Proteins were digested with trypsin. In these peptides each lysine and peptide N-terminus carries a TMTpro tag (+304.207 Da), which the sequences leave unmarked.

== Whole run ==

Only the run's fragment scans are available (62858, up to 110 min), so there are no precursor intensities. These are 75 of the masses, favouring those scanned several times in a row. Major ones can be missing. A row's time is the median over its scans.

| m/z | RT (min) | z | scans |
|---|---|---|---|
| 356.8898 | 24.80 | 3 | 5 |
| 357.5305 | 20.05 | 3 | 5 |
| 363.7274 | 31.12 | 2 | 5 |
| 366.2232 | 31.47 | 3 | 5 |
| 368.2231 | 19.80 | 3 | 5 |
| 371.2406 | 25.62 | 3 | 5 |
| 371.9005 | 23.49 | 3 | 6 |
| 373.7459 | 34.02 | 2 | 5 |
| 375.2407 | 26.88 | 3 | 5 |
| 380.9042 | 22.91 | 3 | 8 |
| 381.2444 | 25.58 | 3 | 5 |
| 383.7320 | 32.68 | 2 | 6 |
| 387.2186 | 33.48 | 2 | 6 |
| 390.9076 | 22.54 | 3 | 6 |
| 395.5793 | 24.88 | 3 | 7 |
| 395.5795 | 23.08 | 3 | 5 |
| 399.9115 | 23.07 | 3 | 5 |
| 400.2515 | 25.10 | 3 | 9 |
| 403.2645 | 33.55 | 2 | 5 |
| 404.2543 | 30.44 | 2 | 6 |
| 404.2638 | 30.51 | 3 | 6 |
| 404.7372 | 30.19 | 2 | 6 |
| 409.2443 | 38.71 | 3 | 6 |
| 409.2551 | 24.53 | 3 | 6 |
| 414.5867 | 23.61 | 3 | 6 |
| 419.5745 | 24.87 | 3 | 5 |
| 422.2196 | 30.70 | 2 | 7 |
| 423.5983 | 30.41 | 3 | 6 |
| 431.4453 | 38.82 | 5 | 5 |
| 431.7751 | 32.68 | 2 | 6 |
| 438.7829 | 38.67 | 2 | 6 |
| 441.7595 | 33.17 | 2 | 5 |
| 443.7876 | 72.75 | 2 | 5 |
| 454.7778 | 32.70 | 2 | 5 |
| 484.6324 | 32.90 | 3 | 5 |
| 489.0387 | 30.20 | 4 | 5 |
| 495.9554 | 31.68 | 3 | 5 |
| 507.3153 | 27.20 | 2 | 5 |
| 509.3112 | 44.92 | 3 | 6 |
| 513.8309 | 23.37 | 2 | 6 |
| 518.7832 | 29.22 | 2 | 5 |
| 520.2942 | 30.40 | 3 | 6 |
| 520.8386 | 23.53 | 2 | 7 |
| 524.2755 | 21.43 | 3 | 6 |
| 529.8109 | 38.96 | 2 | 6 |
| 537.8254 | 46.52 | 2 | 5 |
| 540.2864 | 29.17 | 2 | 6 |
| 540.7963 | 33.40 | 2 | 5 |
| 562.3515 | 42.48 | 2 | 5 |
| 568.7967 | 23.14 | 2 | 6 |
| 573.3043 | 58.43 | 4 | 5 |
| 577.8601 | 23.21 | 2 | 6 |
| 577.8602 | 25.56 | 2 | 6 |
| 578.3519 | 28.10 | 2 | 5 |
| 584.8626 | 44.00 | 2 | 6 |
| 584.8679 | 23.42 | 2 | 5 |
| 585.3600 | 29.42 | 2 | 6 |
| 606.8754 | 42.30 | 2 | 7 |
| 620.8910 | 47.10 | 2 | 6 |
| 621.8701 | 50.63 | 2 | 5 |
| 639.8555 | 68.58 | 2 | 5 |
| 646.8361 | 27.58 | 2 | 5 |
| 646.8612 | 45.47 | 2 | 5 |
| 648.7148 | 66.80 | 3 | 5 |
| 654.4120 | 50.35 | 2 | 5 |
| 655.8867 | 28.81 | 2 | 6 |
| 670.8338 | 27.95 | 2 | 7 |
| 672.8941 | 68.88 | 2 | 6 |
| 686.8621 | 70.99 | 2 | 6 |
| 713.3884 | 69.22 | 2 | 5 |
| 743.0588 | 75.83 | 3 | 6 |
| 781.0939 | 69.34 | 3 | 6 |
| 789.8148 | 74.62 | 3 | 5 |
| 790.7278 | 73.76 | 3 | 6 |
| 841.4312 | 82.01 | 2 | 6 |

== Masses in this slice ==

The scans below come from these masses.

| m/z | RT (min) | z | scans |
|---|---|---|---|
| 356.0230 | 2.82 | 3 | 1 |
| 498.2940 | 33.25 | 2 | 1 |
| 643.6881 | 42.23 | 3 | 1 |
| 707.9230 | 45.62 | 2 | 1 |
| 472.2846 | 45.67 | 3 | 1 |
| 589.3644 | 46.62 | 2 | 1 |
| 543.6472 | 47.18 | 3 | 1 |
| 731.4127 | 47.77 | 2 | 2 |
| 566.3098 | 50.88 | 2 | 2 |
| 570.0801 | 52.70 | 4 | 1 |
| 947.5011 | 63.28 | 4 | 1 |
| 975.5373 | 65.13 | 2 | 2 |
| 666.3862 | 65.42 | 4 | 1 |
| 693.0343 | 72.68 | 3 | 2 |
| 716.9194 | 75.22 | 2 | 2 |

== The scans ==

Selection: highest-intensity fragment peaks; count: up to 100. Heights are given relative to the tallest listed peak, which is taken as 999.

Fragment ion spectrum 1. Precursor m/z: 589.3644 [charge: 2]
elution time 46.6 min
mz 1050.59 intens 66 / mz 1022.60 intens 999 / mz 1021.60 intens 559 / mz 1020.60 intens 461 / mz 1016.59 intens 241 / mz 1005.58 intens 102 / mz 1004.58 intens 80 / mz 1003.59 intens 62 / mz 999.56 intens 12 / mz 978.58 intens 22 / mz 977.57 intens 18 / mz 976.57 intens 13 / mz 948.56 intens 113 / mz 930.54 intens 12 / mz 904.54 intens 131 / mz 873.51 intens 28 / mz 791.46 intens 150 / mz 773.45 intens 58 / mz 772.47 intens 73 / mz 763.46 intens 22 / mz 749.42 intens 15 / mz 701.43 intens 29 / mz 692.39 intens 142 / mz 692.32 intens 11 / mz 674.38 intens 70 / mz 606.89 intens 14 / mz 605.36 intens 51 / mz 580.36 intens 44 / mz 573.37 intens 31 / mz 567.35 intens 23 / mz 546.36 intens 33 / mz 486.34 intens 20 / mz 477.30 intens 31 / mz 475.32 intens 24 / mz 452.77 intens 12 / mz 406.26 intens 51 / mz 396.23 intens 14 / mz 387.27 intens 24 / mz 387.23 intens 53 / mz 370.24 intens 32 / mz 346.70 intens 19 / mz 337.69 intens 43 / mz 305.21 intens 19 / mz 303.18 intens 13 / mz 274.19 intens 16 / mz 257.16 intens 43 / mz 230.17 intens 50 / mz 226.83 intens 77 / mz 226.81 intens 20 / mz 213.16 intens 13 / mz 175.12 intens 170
Matched peaks: 175.12 [y1 +R], 274.19 [y2 +V], 387.27 [y3 +L], 486.34 [y4 +V], 573.37 [y5 +S], 701.43 [y6 +Q], 772.47 [y7 +A], 406.26 [b1 +T], 477.30 [b2 +A], 605.36 [b3 +Q], 692.39 [b4 +S], 791.46 [b5 +V], 904.54 [b6 +L], 257.16 [y2-NH3], 370.24 [y3-NH3], 674.38 [b4-H2O], 773.45 [b5-H2O], 763.46 [a5], 580.36 [p-H2O++], 305.21 [cleaved tag]
Peptide candidates:
  TAQSVLVR [99%]

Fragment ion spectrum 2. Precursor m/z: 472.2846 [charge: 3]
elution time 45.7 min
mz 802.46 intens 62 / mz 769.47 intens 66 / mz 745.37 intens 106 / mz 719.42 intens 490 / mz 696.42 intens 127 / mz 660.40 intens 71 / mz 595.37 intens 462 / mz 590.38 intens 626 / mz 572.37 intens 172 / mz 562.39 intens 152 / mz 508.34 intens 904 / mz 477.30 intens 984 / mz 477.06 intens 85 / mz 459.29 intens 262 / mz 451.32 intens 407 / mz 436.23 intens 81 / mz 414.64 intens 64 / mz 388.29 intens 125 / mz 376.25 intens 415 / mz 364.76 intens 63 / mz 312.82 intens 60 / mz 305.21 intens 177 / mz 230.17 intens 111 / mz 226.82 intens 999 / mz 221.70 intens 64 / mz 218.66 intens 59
Matched peaks: 451.32 [y1 +K], 508.34 [y2 +G], 595.37 [y3 +S], 696.42 [y4 +T], 376.25 [b1 +A], 477.30 [b2 +T], 590.38 [b3 +L], 719.42 [b4 +E], 459.29 [b2-H2O], 572.37 [b3-H2O], 802.46 [b5-H2O], 562.39 [a3], 305.21 [cleaved tag]
Peptide candidates:
  ATLETSGK [99%]

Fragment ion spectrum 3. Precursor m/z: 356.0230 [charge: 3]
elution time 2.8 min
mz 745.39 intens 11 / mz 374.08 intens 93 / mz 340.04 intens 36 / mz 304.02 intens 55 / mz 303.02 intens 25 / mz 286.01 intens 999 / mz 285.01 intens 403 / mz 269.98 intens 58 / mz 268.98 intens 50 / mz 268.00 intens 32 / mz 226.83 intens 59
Matched peaks: none
Peptide candidates: no reliable match

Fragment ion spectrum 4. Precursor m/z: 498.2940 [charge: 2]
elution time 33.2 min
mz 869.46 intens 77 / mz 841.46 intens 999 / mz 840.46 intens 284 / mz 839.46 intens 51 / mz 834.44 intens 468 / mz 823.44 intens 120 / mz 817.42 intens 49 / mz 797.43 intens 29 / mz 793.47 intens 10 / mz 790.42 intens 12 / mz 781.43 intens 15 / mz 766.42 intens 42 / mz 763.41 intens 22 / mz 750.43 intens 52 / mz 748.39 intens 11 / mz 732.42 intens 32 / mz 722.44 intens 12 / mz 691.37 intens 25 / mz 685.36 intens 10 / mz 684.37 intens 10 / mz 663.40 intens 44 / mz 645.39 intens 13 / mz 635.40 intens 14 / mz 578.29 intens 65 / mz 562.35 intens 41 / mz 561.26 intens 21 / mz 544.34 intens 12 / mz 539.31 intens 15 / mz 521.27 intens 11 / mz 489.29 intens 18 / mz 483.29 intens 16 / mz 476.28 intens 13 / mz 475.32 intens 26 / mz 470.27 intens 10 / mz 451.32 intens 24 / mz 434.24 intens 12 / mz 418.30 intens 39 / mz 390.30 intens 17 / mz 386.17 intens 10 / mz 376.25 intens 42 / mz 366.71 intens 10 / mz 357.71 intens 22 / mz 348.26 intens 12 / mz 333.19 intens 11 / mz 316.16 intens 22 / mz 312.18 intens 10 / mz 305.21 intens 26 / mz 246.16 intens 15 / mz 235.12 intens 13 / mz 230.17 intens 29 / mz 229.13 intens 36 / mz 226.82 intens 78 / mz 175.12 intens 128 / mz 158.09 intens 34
Matched peaks: 175.12 [y1 +R], 246.16 [y2 +A], 333.19 [y3 +S], 434.24 [y4 +T], 521.27 [y5 +S], 578.29 [y6 +G], 418.30 [b1 +L], 475.32 [b2 +G], 562.35 [b3 +S], 663.40 [b4 +T], 750.43 [b5 +S], 158.09 [y1-NH3], 229.13 [y2-NH3], 316.16 [y3-NH3], 561.26 [y6-NH3], 544.34 [b3-H2O], 645.39 [b4-H2O], 732.42 [b5-H2O], 390.30 [a1], 635.40 [a4], 722.44 [a5], 489.29 [p-H2O++], 305.21 [cleaved tag]
Peptide candidates:
  LGSTSAR [99%]

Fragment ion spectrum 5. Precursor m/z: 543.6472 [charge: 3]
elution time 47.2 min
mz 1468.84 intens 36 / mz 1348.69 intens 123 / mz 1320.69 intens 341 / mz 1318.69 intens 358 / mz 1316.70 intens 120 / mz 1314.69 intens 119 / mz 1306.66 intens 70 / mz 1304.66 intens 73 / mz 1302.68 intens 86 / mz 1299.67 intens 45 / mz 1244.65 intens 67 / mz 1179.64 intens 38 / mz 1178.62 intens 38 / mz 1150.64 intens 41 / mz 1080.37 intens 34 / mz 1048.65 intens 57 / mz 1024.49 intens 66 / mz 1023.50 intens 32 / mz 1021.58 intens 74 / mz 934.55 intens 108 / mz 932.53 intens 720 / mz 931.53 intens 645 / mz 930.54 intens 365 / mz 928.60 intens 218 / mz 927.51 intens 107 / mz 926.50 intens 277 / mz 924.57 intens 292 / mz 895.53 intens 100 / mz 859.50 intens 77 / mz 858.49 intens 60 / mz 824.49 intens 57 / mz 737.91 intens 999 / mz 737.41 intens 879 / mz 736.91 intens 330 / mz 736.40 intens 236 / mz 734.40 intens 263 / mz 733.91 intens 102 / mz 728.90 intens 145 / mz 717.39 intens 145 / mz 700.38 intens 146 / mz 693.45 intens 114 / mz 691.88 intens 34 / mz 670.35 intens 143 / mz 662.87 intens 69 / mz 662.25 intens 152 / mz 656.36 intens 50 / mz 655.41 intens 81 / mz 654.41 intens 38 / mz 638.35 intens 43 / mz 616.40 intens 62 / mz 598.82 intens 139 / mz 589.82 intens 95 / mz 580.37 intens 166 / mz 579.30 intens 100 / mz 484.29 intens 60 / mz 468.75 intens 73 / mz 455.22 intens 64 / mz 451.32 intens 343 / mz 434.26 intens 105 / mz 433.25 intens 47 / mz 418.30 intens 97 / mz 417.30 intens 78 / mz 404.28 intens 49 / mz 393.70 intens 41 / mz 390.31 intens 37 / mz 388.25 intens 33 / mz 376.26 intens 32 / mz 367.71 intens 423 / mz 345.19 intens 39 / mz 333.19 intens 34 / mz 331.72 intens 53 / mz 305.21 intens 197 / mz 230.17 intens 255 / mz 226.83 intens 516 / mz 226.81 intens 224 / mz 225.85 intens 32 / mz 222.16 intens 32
Matched peaks: 451.32 [y1 +K], 580.37 [y2 +E], 693.45 [y3 +L], 824.49 [y4 +M], 895.53 [y5 +A], 734.40 [b4], 367.71 [b4++], 468.75 [b6++ +AM], 1178.62 [b8 +LE], 589.82 [b8++], 717.39 [b4-NH3], 305.21 [cleaved tag]
Peptide candidates:
  GRTDAMLEK [90%]

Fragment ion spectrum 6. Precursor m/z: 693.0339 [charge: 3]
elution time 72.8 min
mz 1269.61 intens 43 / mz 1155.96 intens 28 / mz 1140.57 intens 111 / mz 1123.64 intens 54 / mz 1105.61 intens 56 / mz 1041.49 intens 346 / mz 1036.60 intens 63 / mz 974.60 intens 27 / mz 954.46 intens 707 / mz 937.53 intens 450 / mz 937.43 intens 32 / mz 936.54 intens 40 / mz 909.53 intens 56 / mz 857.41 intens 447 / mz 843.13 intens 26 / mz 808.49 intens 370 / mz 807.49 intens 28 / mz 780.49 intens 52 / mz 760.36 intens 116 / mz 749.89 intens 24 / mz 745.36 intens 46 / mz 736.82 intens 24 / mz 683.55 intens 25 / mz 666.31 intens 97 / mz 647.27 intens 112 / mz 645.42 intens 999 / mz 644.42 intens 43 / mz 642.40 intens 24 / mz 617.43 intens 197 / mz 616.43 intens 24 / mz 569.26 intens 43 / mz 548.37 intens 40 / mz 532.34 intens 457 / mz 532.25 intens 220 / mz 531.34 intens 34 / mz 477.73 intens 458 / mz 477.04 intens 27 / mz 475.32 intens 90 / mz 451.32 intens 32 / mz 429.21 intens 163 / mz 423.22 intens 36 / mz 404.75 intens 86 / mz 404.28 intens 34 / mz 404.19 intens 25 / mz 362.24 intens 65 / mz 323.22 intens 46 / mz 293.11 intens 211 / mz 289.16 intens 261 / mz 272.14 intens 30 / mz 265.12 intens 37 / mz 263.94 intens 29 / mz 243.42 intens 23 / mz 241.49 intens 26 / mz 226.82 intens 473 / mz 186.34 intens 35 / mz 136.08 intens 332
Matched peaks: 289.16 [y2 +NR], 404.19 [y3 +D], 532.25 [y4 +Q], 647.27 [y5 +D], 760.36 [y6 +L], 857.41 [y7 +P], 429.21 [y7++], 954.46 [y8 +P], 477.73 [y8++], 1041.49 [y9 +S], 1140.57 [y10 +V], 1269.61 [y11 +E], 362.24 [b1 +G], 475.32 [b2 +I], 532.34 [b3 +G], 645.42 [b4 +I], 808.49 [b5 +Y], 937.53 [b6 +E], 1036.60 [b7 +V], 1123.64 [b8 +S], 272.14 [y2-NH3], 937.43 [y8-NH3], 1105.61 [b8-H2O], 617.43 [a4], 780.49 [a5], 909.53 [a6], 265.12 [int(YE-CO)], 293.11 [int(YE)], 423.22 [int(PPLD)], 569.26 [int(PLDQD)], 666.31 [int(PPLDQD)], 136.08 [imm Y]
Peptide candidates:
  GIGIYEVSPPLDQDNR [99%]

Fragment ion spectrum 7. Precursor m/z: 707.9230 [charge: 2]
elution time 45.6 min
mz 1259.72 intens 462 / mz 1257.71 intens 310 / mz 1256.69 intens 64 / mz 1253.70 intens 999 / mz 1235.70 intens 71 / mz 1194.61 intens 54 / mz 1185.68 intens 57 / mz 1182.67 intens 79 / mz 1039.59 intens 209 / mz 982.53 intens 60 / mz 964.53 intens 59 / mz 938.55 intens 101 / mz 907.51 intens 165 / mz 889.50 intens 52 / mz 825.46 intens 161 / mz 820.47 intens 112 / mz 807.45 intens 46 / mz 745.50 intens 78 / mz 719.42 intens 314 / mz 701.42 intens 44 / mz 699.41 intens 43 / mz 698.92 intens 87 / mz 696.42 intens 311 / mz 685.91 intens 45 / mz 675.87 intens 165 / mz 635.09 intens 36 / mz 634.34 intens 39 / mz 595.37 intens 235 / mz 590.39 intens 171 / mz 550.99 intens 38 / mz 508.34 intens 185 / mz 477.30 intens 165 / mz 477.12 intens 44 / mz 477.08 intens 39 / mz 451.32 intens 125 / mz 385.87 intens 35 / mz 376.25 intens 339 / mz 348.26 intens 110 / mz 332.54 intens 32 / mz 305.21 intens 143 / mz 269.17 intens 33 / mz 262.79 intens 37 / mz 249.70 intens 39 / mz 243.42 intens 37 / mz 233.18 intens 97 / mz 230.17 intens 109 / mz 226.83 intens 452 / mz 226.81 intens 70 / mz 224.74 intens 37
The same neutral mass as scan 2, at another charge and at about the same time. The peaks in common include that scan's b1, b2, b3, b4, y1, y2, y3 and y4.
Matched peaks: 451.32 [y1 +K], 508.34 [y2 +G], 595.37 [y3 +S], 696.42 [y4 +T], 825.46 [y5 +E], 938.55 [y6 +L], 1039.59 [y7 +T], 376.25 [b1 +A], 477.30 [b2 +T], 590.39 [b3 +L], 719.42 [b4 +E], 820.47 [b5 +T], 907.51 [b6 +S], 964.53 [b7 +G], 807.45 [y5-H2O], 701.42 [b4-H2O], 889.50 [b6-H2O], 348.26 [a1], 698.92 [p-H2O++], 699.41 [p-NH3++], 305.21 [cleaved tag]
Peptide candidates:
  ATLETSGK [99%]

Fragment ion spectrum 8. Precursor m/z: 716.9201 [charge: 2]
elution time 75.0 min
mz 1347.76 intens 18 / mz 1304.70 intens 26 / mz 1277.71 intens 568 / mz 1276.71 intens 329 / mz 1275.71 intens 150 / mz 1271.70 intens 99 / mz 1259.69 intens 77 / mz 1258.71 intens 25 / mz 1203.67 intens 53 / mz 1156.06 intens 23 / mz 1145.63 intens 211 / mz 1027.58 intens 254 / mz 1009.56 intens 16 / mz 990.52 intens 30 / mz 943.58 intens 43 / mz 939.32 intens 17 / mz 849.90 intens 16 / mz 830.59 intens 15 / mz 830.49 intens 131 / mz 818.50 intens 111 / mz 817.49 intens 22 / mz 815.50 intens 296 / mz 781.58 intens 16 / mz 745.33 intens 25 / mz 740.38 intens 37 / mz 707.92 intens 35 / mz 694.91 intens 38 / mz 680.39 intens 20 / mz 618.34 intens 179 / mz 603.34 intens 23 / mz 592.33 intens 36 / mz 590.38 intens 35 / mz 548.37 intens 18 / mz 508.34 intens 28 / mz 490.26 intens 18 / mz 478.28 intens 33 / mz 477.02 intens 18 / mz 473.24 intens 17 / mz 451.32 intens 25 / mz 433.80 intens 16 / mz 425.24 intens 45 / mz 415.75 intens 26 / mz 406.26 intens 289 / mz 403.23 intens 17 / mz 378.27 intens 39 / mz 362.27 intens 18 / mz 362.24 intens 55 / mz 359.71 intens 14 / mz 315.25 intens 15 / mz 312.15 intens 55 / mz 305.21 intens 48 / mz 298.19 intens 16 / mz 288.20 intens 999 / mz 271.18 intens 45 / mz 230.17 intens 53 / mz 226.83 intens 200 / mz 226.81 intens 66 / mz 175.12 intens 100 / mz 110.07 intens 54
Matched peaks: 175.12 [y1 +R], 288.20 [y2 +I], 403.23 [y3 +D], 490.26 [y4 +S], 603.34 [y5 +L], 815.50 [y7 +VL], 1027.58 [y9 +PD], 406.26 [b1 +T], 618.34 [b3 +PD], 830.49 [b5 +VL], 943.58 [b6 +L], 1145.63 [b8 +SD], 271.18 [y2-NH3], 473.24 [y4-NH3], 1009.56 [y9-H2O], 378.27 [a1], 707.92 [p-H2O++], 312.15 [int(PDV)], 425.24 [int(PDVL)], 305.21 [cleaved tag]
Peptide candidates:
  TPDVLLSDIR [99%]

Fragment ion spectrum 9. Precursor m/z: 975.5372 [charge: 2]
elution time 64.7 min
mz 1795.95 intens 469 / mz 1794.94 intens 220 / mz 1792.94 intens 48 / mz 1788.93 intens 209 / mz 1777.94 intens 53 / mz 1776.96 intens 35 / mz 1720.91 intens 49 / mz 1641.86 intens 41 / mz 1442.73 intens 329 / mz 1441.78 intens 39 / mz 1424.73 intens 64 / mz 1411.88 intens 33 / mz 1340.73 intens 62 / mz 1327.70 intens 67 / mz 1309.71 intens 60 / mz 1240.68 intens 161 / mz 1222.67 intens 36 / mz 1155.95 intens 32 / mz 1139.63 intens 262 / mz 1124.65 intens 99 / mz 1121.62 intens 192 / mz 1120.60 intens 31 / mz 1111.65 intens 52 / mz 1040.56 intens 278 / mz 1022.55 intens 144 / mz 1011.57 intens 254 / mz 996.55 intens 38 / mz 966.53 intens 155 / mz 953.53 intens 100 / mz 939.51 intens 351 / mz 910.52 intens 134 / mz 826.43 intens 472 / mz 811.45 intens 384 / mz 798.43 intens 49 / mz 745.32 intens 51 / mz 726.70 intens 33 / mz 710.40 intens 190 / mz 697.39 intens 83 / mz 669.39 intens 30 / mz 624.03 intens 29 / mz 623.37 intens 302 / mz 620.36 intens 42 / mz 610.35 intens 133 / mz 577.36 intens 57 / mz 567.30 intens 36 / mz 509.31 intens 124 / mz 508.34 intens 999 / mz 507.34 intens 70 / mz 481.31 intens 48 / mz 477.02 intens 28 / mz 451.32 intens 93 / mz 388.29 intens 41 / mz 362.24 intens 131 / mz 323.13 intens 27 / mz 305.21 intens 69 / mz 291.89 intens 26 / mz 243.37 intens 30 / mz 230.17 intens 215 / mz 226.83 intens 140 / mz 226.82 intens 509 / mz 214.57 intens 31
Matched peaks: 451.32 [y1 +K], 508.34 [y2 +G], 623.37 [y3 +N[Deamidated]], 710.40 [y4 +S], 811.45 [y5 +T], 910.52 [y6 +V], 1011.57 [y7 +T], 1124.65 [y8 +I], 1340.73 [y10 +SE], 1441.78 [y11 +T], 362.24 [b1 +G], 509.31 [b2 +F], 610.35 [b3 +T], 697.39 [b4 +S], 826.43 [b5 +E], 939.51 [b6 +I], 1040.56 [b7 +T], 1139.63 [b8 +V], 1240.68 [b9 +T], 1327.70 [b10 +S], 1442.73 [b11 +N[Deamidated]], 1022.55 [b7-H2O], 1121.62 [b8-H2O], 1222.67 [b9-H2O], 1309.71 [b10-H2O], 1424.73 [b11-H2O], 481.31 [a2], 669.39 [a4], 798.43 [a5], 966.53 [p-H2O++], 305.21 [cleaved tag]
Peptide candidates:
  GFTSEITVTSN[Deamidated]GK [99%]

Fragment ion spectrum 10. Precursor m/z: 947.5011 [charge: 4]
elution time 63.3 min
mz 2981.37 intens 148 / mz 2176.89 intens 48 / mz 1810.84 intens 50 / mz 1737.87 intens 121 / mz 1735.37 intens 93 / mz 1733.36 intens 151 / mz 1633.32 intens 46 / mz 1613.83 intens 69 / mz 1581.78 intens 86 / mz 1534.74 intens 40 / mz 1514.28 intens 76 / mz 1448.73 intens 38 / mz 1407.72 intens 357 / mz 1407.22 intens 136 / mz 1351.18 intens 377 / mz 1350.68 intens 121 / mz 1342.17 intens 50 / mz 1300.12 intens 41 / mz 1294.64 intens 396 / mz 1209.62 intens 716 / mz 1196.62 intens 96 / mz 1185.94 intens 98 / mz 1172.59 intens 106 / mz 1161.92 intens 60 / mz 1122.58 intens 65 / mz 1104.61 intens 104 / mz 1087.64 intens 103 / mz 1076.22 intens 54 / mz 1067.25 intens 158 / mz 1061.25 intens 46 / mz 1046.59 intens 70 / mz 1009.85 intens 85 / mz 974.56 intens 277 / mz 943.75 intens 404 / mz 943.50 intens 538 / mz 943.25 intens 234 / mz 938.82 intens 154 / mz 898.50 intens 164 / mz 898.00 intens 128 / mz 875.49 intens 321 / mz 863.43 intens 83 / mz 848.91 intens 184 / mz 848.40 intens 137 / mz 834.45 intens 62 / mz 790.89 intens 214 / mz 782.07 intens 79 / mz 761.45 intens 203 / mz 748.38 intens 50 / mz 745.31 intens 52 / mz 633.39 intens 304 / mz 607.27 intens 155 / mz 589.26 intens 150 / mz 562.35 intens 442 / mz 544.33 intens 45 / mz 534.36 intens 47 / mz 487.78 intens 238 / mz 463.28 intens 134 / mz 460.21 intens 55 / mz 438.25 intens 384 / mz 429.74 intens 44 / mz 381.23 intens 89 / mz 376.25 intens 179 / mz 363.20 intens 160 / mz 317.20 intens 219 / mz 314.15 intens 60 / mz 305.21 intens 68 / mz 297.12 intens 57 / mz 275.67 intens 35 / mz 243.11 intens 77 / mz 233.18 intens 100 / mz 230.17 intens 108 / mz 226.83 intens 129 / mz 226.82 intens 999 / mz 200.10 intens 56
Matched peaks: 363.20 [y3 +STR], 607.27 [y5 +ED], 790.89 [y12++], 848.40 [y13++ +D], 1810.84 [y14 +D], 748.38 [y15+++ +K], 1172.59 [y16++ +T], 782.07 [y16+++], 1350.68 [y19++ +LNE], 1407.22 [y20++ +I], 376.25 [b1 +A], 463.28 [b2 +S], 562.35 [b3 +V], 633.39 [b4 +A], 761.45 [b5 +Q], 875.49 [b6 +N], 974.56 [b7 +V], 1087.64 [b8 +I], 1046.59 [b14++], 460.21 [y4-H2O], 589.26 [y5-H2O], 1342.17 [y19-NH3++], 534.36 [a3], 943.25 [p-NH3++++], 314.15 [int(AQN)], 305.21 [cleaved tag], 848.91 [y13++ 13C], 943.50 [p-NH3++++ 13C], 943.75 [p-NH3++++ 13C2], 1351.18 [y19++ 13C], 1407.72 [y20++ 13C]
Peptide candidates:
  ASVAQNVILNETKDDATGNKTD[Dehydrated]EDSTR [25%]
  ASVAQNVILNETKDDAT[Dehydrated]GNKTDEDSTR [20%]
  ASVAQNVILNETKDDATGNKT[Dehydrated]DEDSTR [20%]
  ASVAQNVILNETKDDATGNKTDED[Dehydrated]STR [15%]

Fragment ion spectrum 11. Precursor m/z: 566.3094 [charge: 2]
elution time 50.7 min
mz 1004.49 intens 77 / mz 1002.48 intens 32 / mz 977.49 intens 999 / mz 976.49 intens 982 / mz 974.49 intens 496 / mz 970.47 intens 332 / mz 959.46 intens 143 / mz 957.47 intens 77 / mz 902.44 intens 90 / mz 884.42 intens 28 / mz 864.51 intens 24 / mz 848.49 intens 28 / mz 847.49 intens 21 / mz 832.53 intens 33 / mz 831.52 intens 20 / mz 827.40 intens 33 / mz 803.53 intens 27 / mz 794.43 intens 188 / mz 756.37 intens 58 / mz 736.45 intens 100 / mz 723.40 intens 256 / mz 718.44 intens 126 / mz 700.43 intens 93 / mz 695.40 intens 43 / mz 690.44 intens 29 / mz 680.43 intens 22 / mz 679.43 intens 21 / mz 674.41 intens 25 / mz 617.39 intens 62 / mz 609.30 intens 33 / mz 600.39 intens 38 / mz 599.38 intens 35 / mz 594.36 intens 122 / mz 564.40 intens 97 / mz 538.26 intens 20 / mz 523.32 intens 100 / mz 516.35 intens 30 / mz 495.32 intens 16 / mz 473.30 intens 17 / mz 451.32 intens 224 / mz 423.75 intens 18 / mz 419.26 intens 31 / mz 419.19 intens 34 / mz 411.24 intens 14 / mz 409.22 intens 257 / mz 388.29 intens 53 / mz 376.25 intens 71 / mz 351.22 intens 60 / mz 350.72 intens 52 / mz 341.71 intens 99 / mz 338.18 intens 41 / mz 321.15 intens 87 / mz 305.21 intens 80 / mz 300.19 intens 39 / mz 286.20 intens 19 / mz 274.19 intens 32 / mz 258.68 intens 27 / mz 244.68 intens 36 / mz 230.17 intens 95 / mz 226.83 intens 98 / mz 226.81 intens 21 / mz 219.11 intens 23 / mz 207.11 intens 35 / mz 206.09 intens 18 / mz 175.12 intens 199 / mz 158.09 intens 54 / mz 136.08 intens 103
Matched peaks: 175.12 [y1 +R], 338.18 [y2 +Y], 409.22 [y3 +A], 538.26 [y4 +E], 609.30 [y5 +A], 756.37 [y6 +F], 376.25 [b1 +A], 523.32 [b2 +F], 594.36 [b3 +A], 723.40 [b4 +E], 794.43 [b5 +A], 158.09 [y1-NH3], 321.15 [y2-NH3], 495.32 [a2], 695.40 [a4], 419.19 [int(FAEA)], 136.08 [imm Y], 305.21 [cleaved tag]
Peptide candidates:
  AFAEAYR [99%]

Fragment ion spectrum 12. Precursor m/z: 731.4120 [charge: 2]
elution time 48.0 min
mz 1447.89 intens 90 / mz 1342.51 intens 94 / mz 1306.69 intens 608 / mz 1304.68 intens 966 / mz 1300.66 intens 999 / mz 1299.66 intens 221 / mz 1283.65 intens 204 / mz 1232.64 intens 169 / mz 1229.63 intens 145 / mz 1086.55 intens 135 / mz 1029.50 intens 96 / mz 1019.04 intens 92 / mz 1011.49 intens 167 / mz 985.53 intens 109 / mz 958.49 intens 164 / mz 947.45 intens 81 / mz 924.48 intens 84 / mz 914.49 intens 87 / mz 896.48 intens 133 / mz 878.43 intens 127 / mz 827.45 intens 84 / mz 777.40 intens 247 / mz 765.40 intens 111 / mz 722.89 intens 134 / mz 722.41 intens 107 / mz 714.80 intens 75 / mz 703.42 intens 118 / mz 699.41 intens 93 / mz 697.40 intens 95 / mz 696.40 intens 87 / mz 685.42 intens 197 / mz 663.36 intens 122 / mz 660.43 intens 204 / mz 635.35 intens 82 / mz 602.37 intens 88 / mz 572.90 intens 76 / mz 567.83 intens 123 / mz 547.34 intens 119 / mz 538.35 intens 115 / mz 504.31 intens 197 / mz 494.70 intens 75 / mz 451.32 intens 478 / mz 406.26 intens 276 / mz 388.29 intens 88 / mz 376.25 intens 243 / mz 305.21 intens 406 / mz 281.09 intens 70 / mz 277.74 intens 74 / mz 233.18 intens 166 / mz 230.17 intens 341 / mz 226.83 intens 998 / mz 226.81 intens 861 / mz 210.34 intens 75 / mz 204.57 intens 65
Matched peaks: 451.32 [y1 +K], 538.35 [y2 +S], 685.42 [y3 +F], 914.49 [y5 +N[Deamidated]N], 985.53 [y6 +A], 406.26 [b1 +T], 663.36 [b4 +AAN[Deamidated]], 777.40 [b5 +N], 924.48 [b6 +F], 896.48 [y5-H2O], 722.41 [p-H2O++], 722.89 [p-NH3++], 305.21 [cleaved tag]
Peptide candidates:
  TAAN[Deamidated]NFSK [90%]

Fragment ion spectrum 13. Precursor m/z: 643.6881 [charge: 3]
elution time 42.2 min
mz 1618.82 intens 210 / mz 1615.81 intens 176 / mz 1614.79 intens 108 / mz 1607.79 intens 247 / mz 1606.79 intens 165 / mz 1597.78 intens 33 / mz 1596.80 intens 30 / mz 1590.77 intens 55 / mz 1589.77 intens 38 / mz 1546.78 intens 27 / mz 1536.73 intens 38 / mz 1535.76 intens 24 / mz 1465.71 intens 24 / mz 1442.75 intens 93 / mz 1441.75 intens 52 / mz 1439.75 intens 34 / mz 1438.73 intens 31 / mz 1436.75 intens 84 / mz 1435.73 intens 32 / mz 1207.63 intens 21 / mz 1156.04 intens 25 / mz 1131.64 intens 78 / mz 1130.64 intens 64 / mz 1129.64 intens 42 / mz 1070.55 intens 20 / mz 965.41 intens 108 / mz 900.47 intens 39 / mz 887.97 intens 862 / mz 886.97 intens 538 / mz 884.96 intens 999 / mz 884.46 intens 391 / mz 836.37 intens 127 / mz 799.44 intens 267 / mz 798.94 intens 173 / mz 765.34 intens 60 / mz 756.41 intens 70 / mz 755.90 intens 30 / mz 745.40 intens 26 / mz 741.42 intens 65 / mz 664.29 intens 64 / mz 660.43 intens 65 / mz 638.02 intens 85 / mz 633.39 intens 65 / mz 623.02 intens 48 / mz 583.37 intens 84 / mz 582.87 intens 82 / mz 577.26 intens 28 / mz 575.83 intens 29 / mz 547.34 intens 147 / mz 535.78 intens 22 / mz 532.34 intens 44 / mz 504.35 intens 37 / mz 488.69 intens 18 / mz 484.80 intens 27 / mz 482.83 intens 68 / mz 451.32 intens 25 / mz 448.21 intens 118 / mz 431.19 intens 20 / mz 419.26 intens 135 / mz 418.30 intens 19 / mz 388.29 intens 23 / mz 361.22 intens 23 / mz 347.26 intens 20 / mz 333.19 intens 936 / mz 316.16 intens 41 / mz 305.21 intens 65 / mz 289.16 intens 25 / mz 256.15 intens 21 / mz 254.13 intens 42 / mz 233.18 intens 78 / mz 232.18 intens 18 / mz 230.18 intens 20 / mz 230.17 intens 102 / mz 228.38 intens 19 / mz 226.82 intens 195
Matched peaks: 333.19 [y3 +GTR], 448.21 [y4 +D], 577.26 [y5 +E], 664.29 [y6 +S], 765.34 [y7 +T], 836.37 [y8 +A], 965.41 [y9 +E], 755.90 [y11++ +LK], 419.26 [b1 +N], 532.34 [b2 +L], 482.83 [b3++ +K], 547.34 [b4++ +E], 582.87 [b5++ +A], 633.39 [b6++ +T], 741.42 [b8++ +SE], 798.94 [b9++ +D], 316.16 [y3-NH3], 431.19 [y4-NH3], 504.35 [a2], 638.02 [p-NH3+++], 305.21 [cleaved tag], 583.37 [b5++ 13C], 799.44 [b9++ 13C]
Peptide candidates:
  NLKEATSEDGTR [99%]

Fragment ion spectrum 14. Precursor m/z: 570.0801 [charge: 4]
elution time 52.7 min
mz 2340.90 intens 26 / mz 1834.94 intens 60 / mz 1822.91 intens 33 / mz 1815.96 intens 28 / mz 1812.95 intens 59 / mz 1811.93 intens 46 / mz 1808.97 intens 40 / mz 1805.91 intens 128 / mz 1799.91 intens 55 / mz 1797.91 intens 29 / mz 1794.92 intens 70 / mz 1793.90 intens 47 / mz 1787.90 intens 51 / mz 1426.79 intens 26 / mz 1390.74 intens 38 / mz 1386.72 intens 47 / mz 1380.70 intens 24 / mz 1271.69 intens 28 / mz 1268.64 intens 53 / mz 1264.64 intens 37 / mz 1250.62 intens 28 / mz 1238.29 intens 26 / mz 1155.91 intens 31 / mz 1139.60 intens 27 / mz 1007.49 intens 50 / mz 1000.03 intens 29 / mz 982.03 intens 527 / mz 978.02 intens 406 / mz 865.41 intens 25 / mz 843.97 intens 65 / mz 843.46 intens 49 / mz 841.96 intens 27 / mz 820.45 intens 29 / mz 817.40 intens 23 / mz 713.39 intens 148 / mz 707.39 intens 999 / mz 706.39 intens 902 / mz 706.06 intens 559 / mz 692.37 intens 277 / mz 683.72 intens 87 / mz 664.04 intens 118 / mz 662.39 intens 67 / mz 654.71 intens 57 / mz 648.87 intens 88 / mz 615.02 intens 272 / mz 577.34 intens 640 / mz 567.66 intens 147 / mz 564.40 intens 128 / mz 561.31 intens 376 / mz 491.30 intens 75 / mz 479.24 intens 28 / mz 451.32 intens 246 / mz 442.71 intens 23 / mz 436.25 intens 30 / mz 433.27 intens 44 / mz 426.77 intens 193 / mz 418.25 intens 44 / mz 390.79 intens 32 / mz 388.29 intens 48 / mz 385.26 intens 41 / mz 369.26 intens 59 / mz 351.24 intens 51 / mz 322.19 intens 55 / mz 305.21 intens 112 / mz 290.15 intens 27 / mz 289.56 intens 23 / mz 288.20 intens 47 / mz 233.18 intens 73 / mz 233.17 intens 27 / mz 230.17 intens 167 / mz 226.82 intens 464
Matched peaks: 288.20 [y2 +LR], 577.34 [y5 +AAF], 692.37 [y6 +D], 648.87 [y9++ +GKD], 713.39 [y10++ +E], 369.26 [b1++ +K], 426.77 [b2++ +D], 491.30 [b3++ +E], 567.66 [b7+++], 615.02 [b9+++ +AA], 664.04 [b10+++ +F], 418.25 [y3-NH3], 290.15 [int(AAF)], 305.21 [cleaved tag]
Peptide candidates:
  KDEGKDDAAFLR [98%]

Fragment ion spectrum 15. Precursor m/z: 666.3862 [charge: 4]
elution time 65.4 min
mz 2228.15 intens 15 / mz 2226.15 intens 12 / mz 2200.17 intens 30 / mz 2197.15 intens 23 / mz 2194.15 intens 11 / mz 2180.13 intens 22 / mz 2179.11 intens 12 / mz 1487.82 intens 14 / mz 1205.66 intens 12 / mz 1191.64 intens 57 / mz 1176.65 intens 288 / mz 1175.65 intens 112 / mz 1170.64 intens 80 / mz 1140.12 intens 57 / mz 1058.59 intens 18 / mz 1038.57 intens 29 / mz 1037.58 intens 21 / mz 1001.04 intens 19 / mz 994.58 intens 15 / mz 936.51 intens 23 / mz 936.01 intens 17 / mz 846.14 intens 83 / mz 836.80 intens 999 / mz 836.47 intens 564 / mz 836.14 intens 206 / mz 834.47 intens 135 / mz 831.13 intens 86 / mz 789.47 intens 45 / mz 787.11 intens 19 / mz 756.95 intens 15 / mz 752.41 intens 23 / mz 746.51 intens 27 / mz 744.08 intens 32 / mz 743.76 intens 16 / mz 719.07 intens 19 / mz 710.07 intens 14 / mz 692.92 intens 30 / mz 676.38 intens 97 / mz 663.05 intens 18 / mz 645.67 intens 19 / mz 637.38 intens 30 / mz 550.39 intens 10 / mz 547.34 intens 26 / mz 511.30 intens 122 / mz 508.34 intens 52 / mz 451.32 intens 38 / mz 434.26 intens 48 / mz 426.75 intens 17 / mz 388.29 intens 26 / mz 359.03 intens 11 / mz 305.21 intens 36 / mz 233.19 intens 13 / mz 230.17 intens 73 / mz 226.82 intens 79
Matched peaks: 451.32 [y1 +K], 508.34 [y2 +G], 637.38 [y3 +E], 752.41 [y4 +D], 511.30 [y6++ +LR], 663.05 [y11+++], 1058.59 [y12++ +E], 743.76 [y13+++ +I], 434.26 [b1 +E], 547.34 [b2 +I], 676.38 [b3 +E], 789.47 [b4 +I], 692.92 [b6++ +YK], 756.95 [b7++ +Q], 719.07 [b12+++], 305.21 [cleaved tag], 744.08 [y13+++ 13C]
Peptide candidates:
  EIEIYKQELRDEGK [99%]

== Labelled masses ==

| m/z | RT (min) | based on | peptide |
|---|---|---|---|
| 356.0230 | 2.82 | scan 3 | unlabelled |
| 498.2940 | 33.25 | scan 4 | LGSTSAR |
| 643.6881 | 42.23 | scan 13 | NLKEATSEDGTR |
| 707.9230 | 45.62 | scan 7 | ATLETSGK |
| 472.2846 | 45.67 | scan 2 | ATLETSGK |
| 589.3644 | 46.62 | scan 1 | TAQSVLVR |
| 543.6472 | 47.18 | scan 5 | GRTDAMLEK |
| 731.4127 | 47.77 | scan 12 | TAAN[Deamidated]NFSK |
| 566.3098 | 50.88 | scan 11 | AFAEAYR |
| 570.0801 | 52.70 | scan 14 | KDEGKDDAAFLR |
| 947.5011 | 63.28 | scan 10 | ASVAQNVILNETKDDATGNKTD[Dehydrated]EDSTR (site uncertain) |
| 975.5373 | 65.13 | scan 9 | GFTSEITVTSN[Deamidated]GK |
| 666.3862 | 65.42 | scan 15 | EIEIYKQELRDEGK |
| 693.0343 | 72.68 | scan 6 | GIGIYEVSPPLDQDNR |
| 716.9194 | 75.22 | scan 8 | TPDVLLSDIR |